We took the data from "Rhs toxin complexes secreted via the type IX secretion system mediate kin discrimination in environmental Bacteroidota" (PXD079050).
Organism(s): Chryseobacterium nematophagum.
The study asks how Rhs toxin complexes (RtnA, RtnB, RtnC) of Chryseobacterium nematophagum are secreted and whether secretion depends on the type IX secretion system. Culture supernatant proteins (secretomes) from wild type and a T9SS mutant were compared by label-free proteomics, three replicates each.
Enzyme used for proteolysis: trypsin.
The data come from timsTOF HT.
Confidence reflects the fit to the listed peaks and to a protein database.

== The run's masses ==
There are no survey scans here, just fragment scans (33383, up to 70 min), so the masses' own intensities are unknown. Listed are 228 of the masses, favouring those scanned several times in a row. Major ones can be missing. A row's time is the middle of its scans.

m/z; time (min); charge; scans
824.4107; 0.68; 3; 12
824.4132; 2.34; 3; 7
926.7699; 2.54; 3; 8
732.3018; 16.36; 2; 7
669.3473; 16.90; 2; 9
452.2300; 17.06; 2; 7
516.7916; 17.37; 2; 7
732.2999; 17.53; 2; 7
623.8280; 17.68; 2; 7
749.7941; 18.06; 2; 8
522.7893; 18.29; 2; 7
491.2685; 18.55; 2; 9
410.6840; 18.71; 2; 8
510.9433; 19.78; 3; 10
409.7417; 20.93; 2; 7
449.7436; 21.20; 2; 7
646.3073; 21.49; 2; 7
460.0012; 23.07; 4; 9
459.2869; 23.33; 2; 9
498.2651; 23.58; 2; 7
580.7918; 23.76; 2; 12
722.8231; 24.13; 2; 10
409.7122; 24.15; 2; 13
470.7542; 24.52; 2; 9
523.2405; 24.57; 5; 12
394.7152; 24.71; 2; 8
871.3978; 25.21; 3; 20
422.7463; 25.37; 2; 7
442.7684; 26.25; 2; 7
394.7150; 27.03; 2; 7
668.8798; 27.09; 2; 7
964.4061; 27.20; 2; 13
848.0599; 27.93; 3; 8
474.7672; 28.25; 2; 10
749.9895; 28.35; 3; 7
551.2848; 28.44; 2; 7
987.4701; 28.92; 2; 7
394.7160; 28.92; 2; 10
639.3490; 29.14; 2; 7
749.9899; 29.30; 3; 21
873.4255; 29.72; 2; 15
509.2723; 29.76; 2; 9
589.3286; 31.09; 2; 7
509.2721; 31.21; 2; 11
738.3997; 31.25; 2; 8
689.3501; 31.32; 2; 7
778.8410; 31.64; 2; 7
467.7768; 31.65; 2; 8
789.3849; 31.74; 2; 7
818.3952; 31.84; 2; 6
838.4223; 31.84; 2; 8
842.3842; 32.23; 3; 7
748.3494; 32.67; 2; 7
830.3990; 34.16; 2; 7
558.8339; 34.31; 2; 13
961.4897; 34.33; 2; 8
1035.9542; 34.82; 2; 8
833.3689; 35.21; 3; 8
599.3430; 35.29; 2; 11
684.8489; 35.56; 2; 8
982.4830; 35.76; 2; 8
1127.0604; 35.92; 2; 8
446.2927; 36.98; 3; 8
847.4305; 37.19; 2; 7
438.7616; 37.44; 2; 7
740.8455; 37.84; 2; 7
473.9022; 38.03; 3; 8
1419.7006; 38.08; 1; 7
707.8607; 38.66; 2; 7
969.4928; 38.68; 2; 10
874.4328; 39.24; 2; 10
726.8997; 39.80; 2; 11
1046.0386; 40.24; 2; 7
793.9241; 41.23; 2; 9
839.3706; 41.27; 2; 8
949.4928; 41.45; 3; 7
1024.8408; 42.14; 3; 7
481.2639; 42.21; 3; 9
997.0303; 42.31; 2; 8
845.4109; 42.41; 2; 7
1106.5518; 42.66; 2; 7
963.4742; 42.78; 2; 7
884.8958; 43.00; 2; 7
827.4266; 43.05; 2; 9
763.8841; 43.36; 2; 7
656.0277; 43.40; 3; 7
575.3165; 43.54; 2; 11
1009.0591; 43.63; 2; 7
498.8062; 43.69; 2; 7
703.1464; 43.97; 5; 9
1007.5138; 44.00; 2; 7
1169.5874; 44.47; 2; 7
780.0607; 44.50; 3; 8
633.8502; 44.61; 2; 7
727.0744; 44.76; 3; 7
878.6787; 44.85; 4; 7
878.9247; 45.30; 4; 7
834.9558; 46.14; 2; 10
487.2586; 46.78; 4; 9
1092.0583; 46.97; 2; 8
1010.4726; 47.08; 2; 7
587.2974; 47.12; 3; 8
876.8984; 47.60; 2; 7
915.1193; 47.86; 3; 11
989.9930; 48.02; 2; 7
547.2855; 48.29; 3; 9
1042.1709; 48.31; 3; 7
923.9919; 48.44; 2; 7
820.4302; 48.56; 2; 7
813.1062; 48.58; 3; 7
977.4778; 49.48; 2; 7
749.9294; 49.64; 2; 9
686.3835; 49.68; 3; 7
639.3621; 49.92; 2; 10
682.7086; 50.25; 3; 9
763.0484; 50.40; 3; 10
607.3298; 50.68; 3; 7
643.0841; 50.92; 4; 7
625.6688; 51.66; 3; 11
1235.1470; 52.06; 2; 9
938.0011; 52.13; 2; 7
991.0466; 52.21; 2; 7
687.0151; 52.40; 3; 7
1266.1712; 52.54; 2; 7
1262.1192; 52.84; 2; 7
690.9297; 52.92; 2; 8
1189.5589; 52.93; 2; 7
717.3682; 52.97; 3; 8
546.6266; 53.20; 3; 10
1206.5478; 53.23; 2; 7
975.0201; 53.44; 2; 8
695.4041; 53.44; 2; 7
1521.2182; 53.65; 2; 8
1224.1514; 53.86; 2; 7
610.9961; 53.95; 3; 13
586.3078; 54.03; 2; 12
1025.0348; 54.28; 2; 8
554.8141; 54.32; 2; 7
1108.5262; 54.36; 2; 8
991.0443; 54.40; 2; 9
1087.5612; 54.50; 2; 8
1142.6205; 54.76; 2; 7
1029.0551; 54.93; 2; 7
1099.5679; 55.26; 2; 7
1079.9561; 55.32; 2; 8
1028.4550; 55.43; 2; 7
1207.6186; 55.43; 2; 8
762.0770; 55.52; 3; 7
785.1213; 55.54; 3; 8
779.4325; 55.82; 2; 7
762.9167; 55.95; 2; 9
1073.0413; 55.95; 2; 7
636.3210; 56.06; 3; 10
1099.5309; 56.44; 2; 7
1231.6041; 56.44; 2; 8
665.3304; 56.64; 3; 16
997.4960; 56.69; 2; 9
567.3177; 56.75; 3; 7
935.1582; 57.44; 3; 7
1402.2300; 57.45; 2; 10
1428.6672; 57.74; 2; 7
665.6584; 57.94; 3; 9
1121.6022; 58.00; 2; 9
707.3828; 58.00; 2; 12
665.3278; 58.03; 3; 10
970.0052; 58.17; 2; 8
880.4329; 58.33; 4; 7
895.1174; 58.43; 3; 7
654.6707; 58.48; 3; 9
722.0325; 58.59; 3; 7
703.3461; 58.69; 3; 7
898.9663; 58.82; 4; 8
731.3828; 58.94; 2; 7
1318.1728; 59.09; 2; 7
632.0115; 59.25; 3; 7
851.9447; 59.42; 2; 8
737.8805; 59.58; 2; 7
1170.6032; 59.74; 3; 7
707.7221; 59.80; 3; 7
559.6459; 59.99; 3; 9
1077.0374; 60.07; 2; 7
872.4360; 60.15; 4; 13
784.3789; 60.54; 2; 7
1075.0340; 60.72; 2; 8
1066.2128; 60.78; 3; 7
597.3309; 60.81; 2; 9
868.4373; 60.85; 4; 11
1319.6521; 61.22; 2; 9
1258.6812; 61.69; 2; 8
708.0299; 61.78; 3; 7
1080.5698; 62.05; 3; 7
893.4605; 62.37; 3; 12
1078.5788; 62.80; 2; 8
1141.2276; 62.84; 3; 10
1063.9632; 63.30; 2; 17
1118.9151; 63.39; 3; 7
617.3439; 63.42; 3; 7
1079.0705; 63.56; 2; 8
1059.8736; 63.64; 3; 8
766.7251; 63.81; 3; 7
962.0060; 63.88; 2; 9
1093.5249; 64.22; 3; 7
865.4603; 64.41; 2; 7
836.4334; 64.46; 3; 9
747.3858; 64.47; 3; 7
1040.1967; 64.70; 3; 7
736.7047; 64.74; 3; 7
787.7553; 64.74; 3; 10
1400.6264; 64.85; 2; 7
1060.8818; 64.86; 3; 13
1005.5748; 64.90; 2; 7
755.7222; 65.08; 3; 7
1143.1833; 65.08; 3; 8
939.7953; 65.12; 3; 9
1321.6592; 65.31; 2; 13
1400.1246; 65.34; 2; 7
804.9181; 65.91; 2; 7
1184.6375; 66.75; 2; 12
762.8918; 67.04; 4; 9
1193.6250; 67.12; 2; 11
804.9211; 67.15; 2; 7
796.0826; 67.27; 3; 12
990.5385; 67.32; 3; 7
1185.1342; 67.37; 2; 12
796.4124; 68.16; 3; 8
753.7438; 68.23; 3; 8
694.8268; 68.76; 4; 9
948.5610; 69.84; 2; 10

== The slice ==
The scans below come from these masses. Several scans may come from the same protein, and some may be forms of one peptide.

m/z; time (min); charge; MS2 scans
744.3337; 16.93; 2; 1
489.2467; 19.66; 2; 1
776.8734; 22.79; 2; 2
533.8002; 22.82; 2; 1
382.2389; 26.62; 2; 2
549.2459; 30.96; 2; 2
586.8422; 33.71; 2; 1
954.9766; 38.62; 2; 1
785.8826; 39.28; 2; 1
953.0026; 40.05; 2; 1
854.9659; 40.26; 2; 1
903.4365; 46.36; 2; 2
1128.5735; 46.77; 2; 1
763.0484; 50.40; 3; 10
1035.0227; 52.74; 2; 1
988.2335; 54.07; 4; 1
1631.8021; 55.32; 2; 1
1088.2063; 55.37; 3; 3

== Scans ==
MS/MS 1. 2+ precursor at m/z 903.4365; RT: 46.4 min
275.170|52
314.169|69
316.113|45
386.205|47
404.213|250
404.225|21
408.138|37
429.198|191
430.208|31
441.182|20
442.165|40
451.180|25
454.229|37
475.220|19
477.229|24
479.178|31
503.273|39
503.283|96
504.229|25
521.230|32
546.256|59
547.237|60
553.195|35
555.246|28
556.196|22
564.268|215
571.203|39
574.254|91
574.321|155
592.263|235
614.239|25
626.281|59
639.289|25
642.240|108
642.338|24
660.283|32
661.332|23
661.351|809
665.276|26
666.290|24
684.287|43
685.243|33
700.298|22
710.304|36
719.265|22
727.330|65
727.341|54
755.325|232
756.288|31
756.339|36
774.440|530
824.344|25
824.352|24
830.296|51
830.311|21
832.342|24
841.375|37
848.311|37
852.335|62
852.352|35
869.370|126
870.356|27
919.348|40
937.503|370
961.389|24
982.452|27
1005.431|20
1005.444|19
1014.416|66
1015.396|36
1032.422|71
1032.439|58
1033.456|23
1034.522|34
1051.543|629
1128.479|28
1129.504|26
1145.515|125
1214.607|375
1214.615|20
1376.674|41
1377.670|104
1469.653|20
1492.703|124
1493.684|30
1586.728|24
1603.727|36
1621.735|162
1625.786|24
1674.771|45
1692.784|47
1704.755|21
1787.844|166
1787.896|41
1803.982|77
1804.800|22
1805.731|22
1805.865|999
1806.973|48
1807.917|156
Potential peptides:
* LAEDYYNYISAVEAGK	0.99
Annotation: 275.170 = y3; 404.213 = y4; 503.283 = y5; 574.321 = y6; 661.351 = y7; 774.440 = y8; 937.503 = y9; 1051.543 = y10; 1214.607 = y11; 1377.670 = y12; 1492.703 = y13; 1621.735 = y14; 1692.784 = y15; 314.169 = b3; 429.198 = b4; 592.263 = b5; 755.325 = b6; 869.370 = b7; 1032.439 = b8; 1145.515 = b9; 386.205 = y4-H2O; 1034.522 = y10-NH3; 1603.727 = y14-H2O; 1674.771 = y15-H2O; 574.254 = b5-H2O; 852.335 = b7-NH3; 1014.416 = b8-H2O; 1015.396 = b8-NH3; 1128.479 = b9-NH3; 564.268 = a5; 727.330 = a6; 841.375 = a7; 1805.865 = precursor; 316.113 = internal-AED; 408.138 = internal-EDY; 442.165 = internal-DYY; 479.178 = internal-AEDY; 571.203 = internal-EDYY

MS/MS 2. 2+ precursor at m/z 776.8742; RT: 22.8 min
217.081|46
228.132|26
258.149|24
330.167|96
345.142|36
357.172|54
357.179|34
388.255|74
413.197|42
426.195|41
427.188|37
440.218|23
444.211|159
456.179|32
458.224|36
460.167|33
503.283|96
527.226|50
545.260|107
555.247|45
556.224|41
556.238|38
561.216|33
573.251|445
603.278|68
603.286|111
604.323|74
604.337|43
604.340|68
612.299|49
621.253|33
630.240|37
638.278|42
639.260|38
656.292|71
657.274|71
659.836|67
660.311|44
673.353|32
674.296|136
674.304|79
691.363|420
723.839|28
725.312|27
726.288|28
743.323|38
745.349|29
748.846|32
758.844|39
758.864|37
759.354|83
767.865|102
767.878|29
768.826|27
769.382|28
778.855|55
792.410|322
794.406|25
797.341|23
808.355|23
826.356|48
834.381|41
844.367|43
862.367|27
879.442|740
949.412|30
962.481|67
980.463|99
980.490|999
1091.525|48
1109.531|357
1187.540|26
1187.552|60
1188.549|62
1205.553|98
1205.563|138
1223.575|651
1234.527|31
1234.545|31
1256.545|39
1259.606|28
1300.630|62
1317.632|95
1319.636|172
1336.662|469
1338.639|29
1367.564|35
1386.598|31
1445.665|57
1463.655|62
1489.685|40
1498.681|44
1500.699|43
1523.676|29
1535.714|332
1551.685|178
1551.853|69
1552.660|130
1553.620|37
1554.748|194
Potential peptides:
* SEINETSTSTDIQK	0.99
Annotation: 388.255 = y3; 503.283 = y4; 691.363 = y6; 792.410 = y7; 879.442 = y8; 980.490 = y9; 1109.531 = y10; 1223.575 = y11; 1336.662 = y12; 217.081 = b2; 330.167 = b3; 444.211 = b4; 573.251 = b5; 674.296 = b6; 949.412 = b9; 673.353 = y6-H2O; 962.481 = y9-H2O; 1091.525 = y10-H2O; 1205.563 = y11-H2O; 603.286 = y11-H2O^2+; 1319.636 = y12-NH3; 426.195 = b4-H2O; 555.247 = b5-H2O; 556.224 = b5-NH3; 656.292 = b6-H2O; 657.274 = b6-NH3; 743.323 = b7-H2O; 844.367 = b8-H2O; 545.260 = a5; 767.865 = precursor-H2O^2+; 345.142 = internal-NET; 357.179 = internal-EIN; 458.224 = internal-INET

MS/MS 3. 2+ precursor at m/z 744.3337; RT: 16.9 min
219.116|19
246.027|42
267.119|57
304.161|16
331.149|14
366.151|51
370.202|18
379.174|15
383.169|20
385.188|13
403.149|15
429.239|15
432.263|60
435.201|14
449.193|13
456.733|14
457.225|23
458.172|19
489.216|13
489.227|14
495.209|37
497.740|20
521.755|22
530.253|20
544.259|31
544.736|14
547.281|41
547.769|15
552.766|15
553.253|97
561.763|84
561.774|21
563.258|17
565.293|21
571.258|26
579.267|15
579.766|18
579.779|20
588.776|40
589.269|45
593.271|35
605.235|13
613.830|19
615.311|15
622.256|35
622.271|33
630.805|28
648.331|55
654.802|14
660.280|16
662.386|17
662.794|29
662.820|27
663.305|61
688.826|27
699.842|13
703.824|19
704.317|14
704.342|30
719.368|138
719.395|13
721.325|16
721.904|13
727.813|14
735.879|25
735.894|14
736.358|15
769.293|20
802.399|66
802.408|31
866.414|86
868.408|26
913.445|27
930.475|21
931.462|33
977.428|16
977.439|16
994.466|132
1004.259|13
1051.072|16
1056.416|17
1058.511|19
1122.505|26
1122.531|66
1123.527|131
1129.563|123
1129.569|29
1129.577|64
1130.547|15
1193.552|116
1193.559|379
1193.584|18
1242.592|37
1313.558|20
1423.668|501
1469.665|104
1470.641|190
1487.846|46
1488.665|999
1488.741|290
Potential peptides:
* YMAQQM(+15.99)ATDKER	0.99
Annotation: 304.161 = y2; 432.263 = y3; 547.281 = y4; 648.331 = y5; 719.368 = y6; 866.414 = y7; 994.466 = y8; 497.740 = y8^2+; 1122.531 = y9; 561.763 = y9^2+; 1193.559 = y10; 662.794 = y11^2+; 366.151 = b3; 622.271 = b5; 769.293 = b6; 1056.416 = b9; 1313.558 = b11; 530.253 = y4-NH3; 802.408 = y7-CH4SO; 977.439 = y8-NH3; 489.216 = y8-NH3^2+; 552.766 = y9-H2O^2+; 553.253 = y9-NH3^2+; 1129.563 = y10-CH4SO; 588.776 = y10-NH3^2+; 630.805 = y11-CH4SO^2+; 605.235 = b5-NH3; 267.119 = a2

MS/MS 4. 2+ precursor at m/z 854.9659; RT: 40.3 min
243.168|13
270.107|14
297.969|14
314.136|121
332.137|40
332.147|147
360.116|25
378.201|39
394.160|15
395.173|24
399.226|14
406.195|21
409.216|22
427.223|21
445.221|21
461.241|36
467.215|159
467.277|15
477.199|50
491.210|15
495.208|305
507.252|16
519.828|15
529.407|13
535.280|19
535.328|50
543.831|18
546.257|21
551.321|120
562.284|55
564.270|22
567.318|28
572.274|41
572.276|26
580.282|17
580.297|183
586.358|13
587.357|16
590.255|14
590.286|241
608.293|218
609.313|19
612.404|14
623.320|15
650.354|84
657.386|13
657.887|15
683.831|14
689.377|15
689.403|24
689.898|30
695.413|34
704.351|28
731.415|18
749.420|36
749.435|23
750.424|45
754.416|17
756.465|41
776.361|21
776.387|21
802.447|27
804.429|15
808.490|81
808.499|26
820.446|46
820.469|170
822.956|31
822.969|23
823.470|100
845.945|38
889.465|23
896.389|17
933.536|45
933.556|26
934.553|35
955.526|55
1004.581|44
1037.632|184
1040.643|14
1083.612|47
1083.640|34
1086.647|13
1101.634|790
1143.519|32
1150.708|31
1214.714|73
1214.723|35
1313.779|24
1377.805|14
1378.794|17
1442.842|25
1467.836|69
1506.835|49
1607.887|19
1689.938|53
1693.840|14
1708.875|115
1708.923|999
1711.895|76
Potential peptides:
* TTEYLPAIAVDKIM(+15.99)K	0.99
Annotation: 535.328 = y4; 650.354 = y5; 749.420 = y6; 820.469 = y7; 933.536 = y8; 467.277 = y8^2+; 1004.581 = y9; 1101.634 = y10; 551.321 = y10^2+; 1214.714 = y11; 1377.805 = y12; 689.403 = y12^2+; 1506.835 = y13; 1607.887 = y14; 804.429 = y14^2+; 332.147 = b3; 495.208 = b4; 608.293 = b5; 776.387 = b7; 889.465 = b8; 586.358 = y5-CH4SO; 731.415 = y6-H2O; 756.465 = y7-CH4SO; 802.447 = y7-H2O; 1037.632 = y10-CH4SO; 1083.612 = y10-H2O; 1313.779 = y12-CH4SO; 314.136 = b3-H2O; 477.199 = b4-H2O; 590.286 = b5-H2O; 467.215 = a4; 580.297 = a5; 822.969 = precursor-CH4SO^2+; 845.945 = precursor-H2O^2+; 1708.923 = precursor; 394.160 = internal-TEY; 399.226 = internal-IAVD; 406.195 = internal-EYL; 567.318 = internal-PAIAVD

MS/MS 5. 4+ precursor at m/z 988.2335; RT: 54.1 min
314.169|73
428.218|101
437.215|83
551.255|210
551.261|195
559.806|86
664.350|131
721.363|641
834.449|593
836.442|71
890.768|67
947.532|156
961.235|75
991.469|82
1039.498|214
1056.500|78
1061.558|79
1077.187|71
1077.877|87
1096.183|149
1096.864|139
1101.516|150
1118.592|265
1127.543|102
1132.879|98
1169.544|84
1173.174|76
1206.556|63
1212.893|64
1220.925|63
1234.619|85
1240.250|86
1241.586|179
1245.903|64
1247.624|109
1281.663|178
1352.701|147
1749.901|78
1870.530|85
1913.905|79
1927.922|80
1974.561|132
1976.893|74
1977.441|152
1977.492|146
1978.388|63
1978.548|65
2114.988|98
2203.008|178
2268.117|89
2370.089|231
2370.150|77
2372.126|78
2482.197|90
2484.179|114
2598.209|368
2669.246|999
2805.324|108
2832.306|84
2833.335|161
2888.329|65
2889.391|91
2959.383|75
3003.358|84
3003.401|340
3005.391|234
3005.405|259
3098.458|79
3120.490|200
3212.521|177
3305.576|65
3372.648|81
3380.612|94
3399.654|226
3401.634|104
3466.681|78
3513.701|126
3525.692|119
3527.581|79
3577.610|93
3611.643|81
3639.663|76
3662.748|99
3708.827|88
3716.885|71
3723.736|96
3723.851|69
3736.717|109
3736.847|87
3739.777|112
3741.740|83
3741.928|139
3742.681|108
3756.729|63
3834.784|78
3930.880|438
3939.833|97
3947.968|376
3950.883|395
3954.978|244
Potential peptides:
* DKTGDVPVGFTATNHTTGGNSGSPALDAYGNLIGLNFDR	0.90
Annotation: 437.215 = y3; 551.255 = y4; 664.350 = y5; 721.363 = y6; 834.449 = y7; 947.532 = y8; 1061.558 = y9; 1118.592 = y10; 559.806 = y10^2+; 1281.663 = y11; 1352.701 = y12; 2833.335 = y28; 2114.988 = b22; 1101.516 = b23^2+; 2370.089 = b25; 2598.209 = b27; 2669.246 = b28; 2832.306 = b29; 3003.358 = b31; 1039.498 = b32^3+; 1077.187 = b33^3+; 1096.183 = b34^3+; 3399.654 = b35; 3513.701 = b36; 1220.925 = b37^3+; 3120.490 = y31-H2O; 3098.458 = b32-H2O; 3212.521 = b33-NH3

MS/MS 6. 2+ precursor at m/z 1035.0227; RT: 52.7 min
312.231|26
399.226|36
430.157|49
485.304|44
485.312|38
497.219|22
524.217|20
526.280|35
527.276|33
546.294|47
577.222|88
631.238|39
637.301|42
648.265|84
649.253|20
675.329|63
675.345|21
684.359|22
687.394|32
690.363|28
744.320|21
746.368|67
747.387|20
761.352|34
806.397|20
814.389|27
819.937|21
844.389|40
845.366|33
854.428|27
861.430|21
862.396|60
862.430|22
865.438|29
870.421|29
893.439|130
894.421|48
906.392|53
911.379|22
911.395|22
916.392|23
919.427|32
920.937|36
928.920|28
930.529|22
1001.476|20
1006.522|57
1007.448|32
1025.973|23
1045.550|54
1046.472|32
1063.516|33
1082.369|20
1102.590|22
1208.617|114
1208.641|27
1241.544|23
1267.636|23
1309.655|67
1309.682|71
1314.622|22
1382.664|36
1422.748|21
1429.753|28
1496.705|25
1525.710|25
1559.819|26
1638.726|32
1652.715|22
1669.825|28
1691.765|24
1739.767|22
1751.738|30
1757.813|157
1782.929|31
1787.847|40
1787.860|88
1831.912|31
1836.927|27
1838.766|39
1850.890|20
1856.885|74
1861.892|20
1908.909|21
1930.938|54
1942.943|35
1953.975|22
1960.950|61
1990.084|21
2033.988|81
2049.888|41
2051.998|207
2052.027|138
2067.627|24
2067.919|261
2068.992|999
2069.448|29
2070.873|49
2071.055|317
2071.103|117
Potential peptides:
* VIVFNNNDFIFAEEQAAK	0.90
Annotation: 546.294 = y5; 675.329 = y6; 746.368 = y7; 893.439 = y8; 1006.522 = y9; 1382.664 = y12; 1496.705 = y13; 1757.813 = y15; 1856.885 = y16; 312.231 = b3; 1063.516 = b9
Looks chimeric with: NADEFALTYDTSGTVGPAIK, 2+, precursor 1035.51. Ions: 430.157 = b4; 485.312 = y5; 577.222 = b5; 648.265 = b6; 761.352 = b7; 862.396 = b8; 930.529 = y10; 1045.550 = y11; 1208.617 = y12; 1422.748 = y14

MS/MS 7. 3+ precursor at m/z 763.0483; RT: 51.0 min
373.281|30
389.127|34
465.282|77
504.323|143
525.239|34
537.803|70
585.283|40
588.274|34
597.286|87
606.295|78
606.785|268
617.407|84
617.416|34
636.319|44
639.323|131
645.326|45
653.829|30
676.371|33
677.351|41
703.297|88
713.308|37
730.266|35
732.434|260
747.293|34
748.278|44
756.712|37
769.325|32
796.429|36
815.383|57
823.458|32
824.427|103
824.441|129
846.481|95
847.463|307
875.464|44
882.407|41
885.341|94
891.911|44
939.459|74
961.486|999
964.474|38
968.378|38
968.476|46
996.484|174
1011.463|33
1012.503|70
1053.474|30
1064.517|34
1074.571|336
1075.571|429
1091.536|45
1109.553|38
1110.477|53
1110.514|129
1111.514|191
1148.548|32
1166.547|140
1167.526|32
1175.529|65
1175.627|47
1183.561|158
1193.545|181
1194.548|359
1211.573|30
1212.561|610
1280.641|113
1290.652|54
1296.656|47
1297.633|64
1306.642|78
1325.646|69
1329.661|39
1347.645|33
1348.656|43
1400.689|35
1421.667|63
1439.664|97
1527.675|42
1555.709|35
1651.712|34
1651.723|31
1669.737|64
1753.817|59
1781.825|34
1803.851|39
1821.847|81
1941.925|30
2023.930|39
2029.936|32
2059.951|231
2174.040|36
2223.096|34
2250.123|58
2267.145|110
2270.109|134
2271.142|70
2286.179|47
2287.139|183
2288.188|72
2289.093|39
Potential peptides:
* DISQEFLTGDYSWRIIESK	0.35
* anything else	0.65
Annotation: 1296.656 = y10; 677.351 = y11^2+; 703.297 = b6-NH3; 815.383 = b7-H2O; 2287.139 = precursor

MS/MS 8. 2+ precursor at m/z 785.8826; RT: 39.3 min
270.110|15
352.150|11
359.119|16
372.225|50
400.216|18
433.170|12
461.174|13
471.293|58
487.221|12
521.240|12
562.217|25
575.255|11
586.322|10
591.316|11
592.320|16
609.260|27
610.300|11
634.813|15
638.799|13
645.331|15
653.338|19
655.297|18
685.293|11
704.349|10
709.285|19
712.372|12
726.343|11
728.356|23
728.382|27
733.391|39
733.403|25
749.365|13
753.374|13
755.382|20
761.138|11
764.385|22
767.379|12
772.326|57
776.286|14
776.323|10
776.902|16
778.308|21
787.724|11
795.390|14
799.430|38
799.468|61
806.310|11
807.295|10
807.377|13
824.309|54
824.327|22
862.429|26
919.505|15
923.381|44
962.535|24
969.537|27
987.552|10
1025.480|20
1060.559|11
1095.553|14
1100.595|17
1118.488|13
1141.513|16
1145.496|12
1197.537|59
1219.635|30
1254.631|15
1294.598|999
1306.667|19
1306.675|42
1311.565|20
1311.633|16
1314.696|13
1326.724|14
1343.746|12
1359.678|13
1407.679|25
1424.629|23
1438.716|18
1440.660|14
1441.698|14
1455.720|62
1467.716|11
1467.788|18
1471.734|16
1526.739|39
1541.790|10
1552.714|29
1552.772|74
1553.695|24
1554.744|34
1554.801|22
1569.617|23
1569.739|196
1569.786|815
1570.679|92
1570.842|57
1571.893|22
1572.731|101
Potential peptides:
* YIPGDYEFDVPQK	0.99
Annotation: 372.225 = y3; 471.293 = y4; 586.322 = y5; 733.391 = y6; 862.429 = y7; 1025.480 = y8; 1197.537 = y10; 1294.598 = y11; 1407.679 = y12; 704.349 = y12^2+; 1424.629 = b12; 638.799 = y11-H2O^2+; 270.110 = internal-PGD; 433.170 = internal-PGDY; 562.217 = internal-PGDYE; 709.285 = internal-PGDYEF

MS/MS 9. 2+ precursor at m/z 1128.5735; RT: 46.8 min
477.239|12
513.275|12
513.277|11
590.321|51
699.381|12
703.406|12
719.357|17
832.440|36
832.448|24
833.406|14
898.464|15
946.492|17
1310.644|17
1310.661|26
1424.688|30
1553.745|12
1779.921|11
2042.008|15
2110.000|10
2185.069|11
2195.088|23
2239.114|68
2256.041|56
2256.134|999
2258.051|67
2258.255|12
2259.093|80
Potential peptides:
* ITDFILENPEWQASVQTHK	0.90
Annotation: 513.277 = y4; 699.381 = y6; 898.464 = y8; 1310.644 = y11; 1424.688 = y12; 1553.745 = y13; 1779.921 = y15; 2042.008 = y17; 477.239 = b4; 590.321 = b5; 703.406 = b6; 832.448 = b7; 946.492 = b8; 2110.000 = b18; 2256.134 = precursor

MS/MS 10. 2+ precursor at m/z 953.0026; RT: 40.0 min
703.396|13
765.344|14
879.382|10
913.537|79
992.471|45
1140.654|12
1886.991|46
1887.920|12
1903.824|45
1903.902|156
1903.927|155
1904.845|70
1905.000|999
Potential peptides:
* YKDETQNIPIIENISK	0.90
Annotation: 703.396 = y6; 913.537 = y8; 1140.654 = y10; 765.344 = b6; 879.382 = b7; 992.471 = b8; 1905.000 = precursor

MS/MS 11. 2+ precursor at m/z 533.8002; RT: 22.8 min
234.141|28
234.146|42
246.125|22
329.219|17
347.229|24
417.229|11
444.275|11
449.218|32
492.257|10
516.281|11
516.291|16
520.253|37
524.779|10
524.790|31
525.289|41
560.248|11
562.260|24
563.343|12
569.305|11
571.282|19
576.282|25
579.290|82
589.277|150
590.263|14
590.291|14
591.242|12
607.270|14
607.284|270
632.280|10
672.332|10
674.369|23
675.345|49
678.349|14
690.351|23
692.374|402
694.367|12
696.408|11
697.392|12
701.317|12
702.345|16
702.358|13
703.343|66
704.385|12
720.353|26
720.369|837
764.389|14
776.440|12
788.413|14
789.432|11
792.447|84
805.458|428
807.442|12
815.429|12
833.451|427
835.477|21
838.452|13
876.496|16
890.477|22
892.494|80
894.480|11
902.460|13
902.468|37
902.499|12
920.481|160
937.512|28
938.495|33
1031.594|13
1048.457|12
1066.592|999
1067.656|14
Potential peptides:
* RYEASLISK	0.99
Annotation: 234.146 = y2; 347.229 = y3; 449.218 = b3; 520.253 = b4; 607.284 = b5; 720.369 = b6; 833.451 = b7; 417.229 = b7^2+; 920.481 = b8; 329.219 = y3-H2O; 589.277 = b5-H2O; 590.263 = b5-NH3; 702.358 = b6-H2O; 703.343 = b6-NH3; 902.468 = b8-H2O; 492.257 = a4; 579.290 = a5; 692.374 = a6; 805.458 = a7; 892.494 = a8; 524.790 = precursor-H2O^2+; 525.289 = precursor-NH3^2+; 1066.592 = precursor

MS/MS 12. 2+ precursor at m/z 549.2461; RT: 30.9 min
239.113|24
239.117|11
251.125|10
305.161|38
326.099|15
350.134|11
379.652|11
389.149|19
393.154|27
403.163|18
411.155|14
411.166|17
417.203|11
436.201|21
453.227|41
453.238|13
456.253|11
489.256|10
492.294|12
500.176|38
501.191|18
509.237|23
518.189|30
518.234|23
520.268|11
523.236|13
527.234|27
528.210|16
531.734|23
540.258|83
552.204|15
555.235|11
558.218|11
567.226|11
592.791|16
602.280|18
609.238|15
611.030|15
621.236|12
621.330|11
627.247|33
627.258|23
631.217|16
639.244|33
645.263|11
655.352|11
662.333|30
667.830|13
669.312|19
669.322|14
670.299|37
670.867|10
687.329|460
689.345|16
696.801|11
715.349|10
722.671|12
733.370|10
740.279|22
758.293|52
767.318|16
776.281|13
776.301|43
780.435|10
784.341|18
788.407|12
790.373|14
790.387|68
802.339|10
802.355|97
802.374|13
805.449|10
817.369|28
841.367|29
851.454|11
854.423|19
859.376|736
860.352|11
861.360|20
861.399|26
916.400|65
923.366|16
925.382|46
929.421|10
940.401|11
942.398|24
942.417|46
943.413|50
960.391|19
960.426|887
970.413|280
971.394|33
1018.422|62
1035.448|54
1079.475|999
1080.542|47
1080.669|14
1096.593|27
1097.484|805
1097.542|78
Potential peptides:
* HTGDFSMFR	0.99
Annotation: 453.227 = y3; 540.258 = y4; 687.329 = y5; 802.355 = y6; 859.376 = y7; 960.426 = y8; 239.113 = b2; 411.166 = b4; 645.263 = b6; 776.301 = b7; 923.366 = b8; 305.161 = y2-NH3; 436.201 = y3-NH3; 523.236 = y4-NH3; 669.322 = y5-H2O; 670.299 = y5-NH3; 784.341 = y6-H2O; 841.367 = y7-H2O; 942.417 = y8-H2O; 393.154 = b4-H2O; 627.247 = b6-H2O; 758.293 = b7-H2O; 379.652 = b7-H2O^2+; 1097.484 = precursor; 350.134 = internal-DFS; 943.413 = y8-H2O isotope

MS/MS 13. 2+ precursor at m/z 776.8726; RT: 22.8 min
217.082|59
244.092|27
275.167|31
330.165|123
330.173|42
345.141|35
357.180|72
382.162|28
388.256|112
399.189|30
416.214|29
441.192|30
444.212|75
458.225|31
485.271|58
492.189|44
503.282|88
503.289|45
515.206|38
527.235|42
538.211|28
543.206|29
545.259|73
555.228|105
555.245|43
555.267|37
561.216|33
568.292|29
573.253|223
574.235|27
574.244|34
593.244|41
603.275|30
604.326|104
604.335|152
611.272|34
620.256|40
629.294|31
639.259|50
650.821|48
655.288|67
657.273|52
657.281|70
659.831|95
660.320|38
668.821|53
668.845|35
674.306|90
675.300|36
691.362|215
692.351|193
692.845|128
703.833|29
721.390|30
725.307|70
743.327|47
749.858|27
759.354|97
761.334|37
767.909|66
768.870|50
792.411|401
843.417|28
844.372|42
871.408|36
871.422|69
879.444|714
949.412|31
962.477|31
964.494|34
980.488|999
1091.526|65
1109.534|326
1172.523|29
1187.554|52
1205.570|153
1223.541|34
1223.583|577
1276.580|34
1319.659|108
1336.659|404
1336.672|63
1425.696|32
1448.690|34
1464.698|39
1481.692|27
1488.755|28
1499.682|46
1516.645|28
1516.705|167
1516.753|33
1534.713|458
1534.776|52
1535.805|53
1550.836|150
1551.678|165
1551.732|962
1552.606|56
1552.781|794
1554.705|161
Same precursor as scan 2 and at about the same time. Recurring here: that scan's y4, y6, y7, y8, y9, y10, y11 and y12.
Potential peptides:
* SEINETSTSTDIQK	0.99
Annotation: 275.167 = y2; 388.256 = y3; 503.282 = y4; 604.326 = y5; 691.362 = y6; 792.411 = y7; 879.444 = y8; 980.488 = y9; 1109.534 = y10; 555.267 = y10^2+; 1223.583 = y11; 1336.659 = y12; 217.082 = b2; 330.165 = b3; 444.212 = b4; 573.253 = b5; 674.306 = b6; 761.334 = b7; 949.412 = b9; 485.271 = y4-H2O; 962.477 = y9-H2O; 1091.526 = y10-H2O; 1205.570 = y11-H2O; 659.831 = y12-H2O^2+; 660.320 = y12-NH3^2+; 1448.690 = y13-NH3; 555.245 = b5-H2O; 657.273 = b6-NH3; 743.327 = b7-H2O; 844.372 = b8-H2O; 416.214 = a4; 545.259 = a5; 244.092 = internal-NE; 345.141 = internal-NET; 357.180 = internal-EIN; 458.225 = internal-INET

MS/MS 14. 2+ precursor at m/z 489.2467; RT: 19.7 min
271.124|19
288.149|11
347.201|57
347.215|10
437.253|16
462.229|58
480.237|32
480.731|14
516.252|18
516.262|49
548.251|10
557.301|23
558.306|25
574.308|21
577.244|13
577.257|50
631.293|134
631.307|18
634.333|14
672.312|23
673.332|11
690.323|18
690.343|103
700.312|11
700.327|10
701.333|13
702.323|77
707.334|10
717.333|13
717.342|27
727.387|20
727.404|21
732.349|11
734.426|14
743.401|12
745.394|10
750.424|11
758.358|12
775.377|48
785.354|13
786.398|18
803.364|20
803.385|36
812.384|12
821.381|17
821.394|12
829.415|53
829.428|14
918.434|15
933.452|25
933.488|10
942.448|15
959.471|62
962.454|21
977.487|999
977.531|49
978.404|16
Potential peptides:
* MRIDDATR	0.99
Annotation: 347.201 = y3; 462.229 = y4; 577.257 = y5; 690.343 = y6; 288.149 = b2; 516.262 = b4; 631.293 = b5; 702.323 = b6; 803.364 = b7; 829.415 = y7-NH3; 271.124 = b2-NH3; 785.354 = b7-H2O; 775.377 = a7; 480.237 = precursor-H2O^2+; 480.731 = precursor-NH3^2+; 977.487 = precursor

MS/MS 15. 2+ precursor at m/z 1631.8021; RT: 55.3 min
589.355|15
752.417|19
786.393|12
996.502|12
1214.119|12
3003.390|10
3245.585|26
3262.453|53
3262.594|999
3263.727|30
Potential peptides:
* TTLDQLNNLYNDQAPYALNNAYYTEVIK	0.60
* anything else	0.40
Annotation: 589.355 = y5; 752.417 = y6; 786.393 = b7; 3003.390 = b26; 996.502 = b9-NH3; 3262.594 = precursor

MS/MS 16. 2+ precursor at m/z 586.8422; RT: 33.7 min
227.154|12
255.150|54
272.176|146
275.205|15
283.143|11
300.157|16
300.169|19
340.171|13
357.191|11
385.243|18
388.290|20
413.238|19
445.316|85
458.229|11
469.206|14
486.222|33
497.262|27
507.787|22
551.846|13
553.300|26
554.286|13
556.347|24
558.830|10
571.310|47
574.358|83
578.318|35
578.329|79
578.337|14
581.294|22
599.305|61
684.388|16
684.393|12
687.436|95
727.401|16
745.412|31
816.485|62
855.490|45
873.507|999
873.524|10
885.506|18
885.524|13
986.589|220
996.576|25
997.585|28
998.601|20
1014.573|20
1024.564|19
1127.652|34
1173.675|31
Potential peptides:
* WIGEIEGLKK	0.99
Annotation: 275.205 = y2; 388.290 = y3; 445.316 = y4; 574.358 = y5; 687.436 = y6; 816.485 = y7; 873.507 = y8; 986.589 = y9; 300.169 = b2; 357.191 = b3; 556.347 = y5-H2O; 855.490 = y8-H2O; 272.176 = a2; 578.329 = precursor-NH3^2+; 300.157 = internal-IGE; 413.238 = internal-IGEI

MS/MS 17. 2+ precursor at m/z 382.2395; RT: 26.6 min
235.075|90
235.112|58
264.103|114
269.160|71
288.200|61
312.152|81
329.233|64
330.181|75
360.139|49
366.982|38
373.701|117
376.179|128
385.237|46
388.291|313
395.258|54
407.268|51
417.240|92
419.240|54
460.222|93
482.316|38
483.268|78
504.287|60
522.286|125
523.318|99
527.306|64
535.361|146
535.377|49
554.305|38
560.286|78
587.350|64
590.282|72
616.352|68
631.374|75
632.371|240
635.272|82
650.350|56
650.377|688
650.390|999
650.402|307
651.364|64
Potential peptides: no peptide assigned

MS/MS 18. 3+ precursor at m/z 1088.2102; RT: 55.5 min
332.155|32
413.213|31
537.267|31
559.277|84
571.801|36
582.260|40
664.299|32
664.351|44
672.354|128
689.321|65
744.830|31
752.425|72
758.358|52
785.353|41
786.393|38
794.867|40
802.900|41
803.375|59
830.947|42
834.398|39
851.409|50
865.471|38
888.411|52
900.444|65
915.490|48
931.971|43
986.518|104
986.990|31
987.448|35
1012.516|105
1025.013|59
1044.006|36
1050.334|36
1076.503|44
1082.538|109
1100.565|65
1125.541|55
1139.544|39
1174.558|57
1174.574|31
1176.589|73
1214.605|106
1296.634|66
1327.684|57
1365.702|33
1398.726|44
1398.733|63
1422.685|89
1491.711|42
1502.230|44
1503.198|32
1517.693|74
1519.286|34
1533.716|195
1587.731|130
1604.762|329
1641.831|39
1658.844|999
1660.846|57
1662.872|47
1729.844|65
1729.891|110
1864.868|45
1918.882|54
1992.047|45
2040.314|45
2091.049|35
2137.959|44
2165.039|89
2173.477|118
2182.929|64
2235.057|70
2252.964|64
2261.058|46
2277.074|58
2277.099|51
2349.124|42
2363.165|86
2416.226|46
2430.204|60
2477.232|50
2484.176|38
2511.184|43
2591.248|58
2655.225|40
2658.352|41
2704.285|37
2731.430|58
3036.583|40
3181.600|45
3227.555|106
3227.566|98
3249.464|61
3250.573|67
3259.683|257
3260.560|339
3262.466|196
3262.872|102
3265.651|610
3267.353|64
Potential peptides:
* TTLDQLNNLYNDQAPYALNNAYYTEVIK	0.99
Annotation: 752.425 = y6; 915.490 = y7; 986.518 = y8; 1100.565 = y9; 1214.605 = y10; 1327.684 = y11; 664.351 = y11^2+; 1398.726 = y12; 1658.844 = y14; 1729.891 = y15; 986.990 = y17^2+; 1044.006 = y18^2+; 1125.541 = y19^2+; 2363.165 = y20; 2477.232 = y21; 2591.248 = y22; 2704.285 = y23; 559.277 = b5; 672.354 = b6; 786.393 = b7; 900.444 = b8; 1176.589 = b10; 1533.716 = b13; 1604.762 = b14; 1864.868 = b16; 2277.074 = b20; 2511.184 = b22; 1641.831 = y14-NH3; 1587.731 = b14-NH3; 1918.882 = b17-NH3; 1082.538 = precursor-NH3^3+; 413.213 = internal-ALNN

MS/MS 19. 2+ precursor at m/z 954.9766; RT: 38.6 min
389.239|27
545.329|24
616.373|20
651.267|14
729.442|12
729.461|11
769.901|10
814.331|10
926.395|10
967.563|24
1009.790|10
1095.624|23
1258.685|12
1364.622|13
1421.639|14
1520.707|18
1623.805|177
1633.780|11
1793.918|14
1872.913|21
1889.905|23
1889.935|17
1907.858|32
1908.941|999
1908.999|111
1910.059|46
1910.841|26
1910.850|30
Potential peptides:
* DAVSYDYQTHLAGVIEK	0.50
* DAVSYDYQTHLAGVLEK	0.50
Mass alone cannot separate the I and L versions.
Annotation (first sequence): 389.239 = y3; 545.329 = y5; 616.373 = y6; 729.442 = y7; 967.563 = y9; 1095.624 = y10; 1258.685 = y11; 1623.805 = y14; 1793.918 = y16; 651.267 = b6; 814.331 = b7; 1364.622 = b12; 1421.639 = b13; 1520.707 = b14; 1633.780 = b15; 1908.941 = precursor

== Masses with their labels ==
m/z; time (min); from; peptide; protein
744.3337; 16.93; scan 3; YMAQQM(+15.99)ATDKER; Dipeptidyl-peptidase (A0A3M7L9F0)
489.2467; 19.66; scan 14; MRIDDATR; Dipeptidyl-peptidase (A0A3M7L9F0)
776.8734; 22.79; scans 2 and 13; SEINETSTSTDIQK; Dipeptidyl-peptidase (A0A3M7L9F0)
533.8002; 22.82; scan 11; RYEASLISK; Dipeptidyl-peptidase (A0A3M7L9F0)
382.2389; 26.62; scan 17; no label; -
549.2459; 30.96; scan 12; HTGDFSMFR; Dipeptidyl-peptidase (A0A3M7L9F0)
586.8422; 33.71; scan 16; WIGEIEGLKK; Dipeptidyl-peptidase (A0A3M7L9F0)
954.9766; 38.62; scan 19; DAVSYDYQTHLAGVIEK (I or L uncertain); Dipeptidyl-peptidase (A0A3M7L9F0)
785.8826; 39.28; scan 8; YIPGDYEFDVPQK; Dipeptidyl-peptidase (A0A3M7L9F0)
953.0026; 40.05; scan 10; YKDETQNIPIIENISK; Dipeptidyl-peptidase (A0A3M7L9F0)
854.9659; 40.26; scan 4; TTEYLPAIAVDKIM(+15.99)K; Dipeptidyl-peptidase (A0A3M7L9F0)
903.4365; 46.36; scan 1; LAEDYYNYISAVEAGK; Dipeptidyl-peptidase (A0A3M7L9F0)
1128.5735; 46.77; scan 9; ITDFILENPEWQASVQTHK; queE
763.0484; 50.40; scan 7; DISQEFLTGDYSWRIIESK (only a guess); -
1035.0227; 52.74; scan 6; VIVFNNNDFIFAEEQAAK; queE
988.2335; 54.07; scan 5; DKTGDVPVGFTATNHTTGGNSGSPALDAYGNLIGLNFDR; Dipeptidyl-peptidase (A0A3M7L9F0)
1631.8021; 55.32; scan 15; TTLDQLNNLYNDQAPYALNNAYYTEVIK (uncertain); Dipeptidyl-peptidase (A0A3M7L9F0), if the peptide is right
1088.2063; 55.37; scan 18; TTLDQLNNLYNDQAPYALNNAYYTEVIK; Dipeptidyl-peptidase (A0A3M7L9F0)

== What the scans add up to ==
- Scans 1, 2, 3, 4, 5, 8, 10, 11, 12, 13, 14, 16, 18 and 19: 13 peptides of Dipeptidyl-peptidase (D1632_14850, A0A3M7L9F0). These scans cover residues 215-223, 270-284, 305-312, 329-338, 347-355, 361-388, 395-410, 462-477, 485-498, 548-559, 583-612 and 627-665 of its 712 residues. Scan 15 may belong here too.
- Scans 6 and 9: 2 peptides of 7-carboxy-7-deazaguanine synthase (queE, A0A3M7LGA7). These scans cover residues 146-163 and 186-204 of its 209 residues.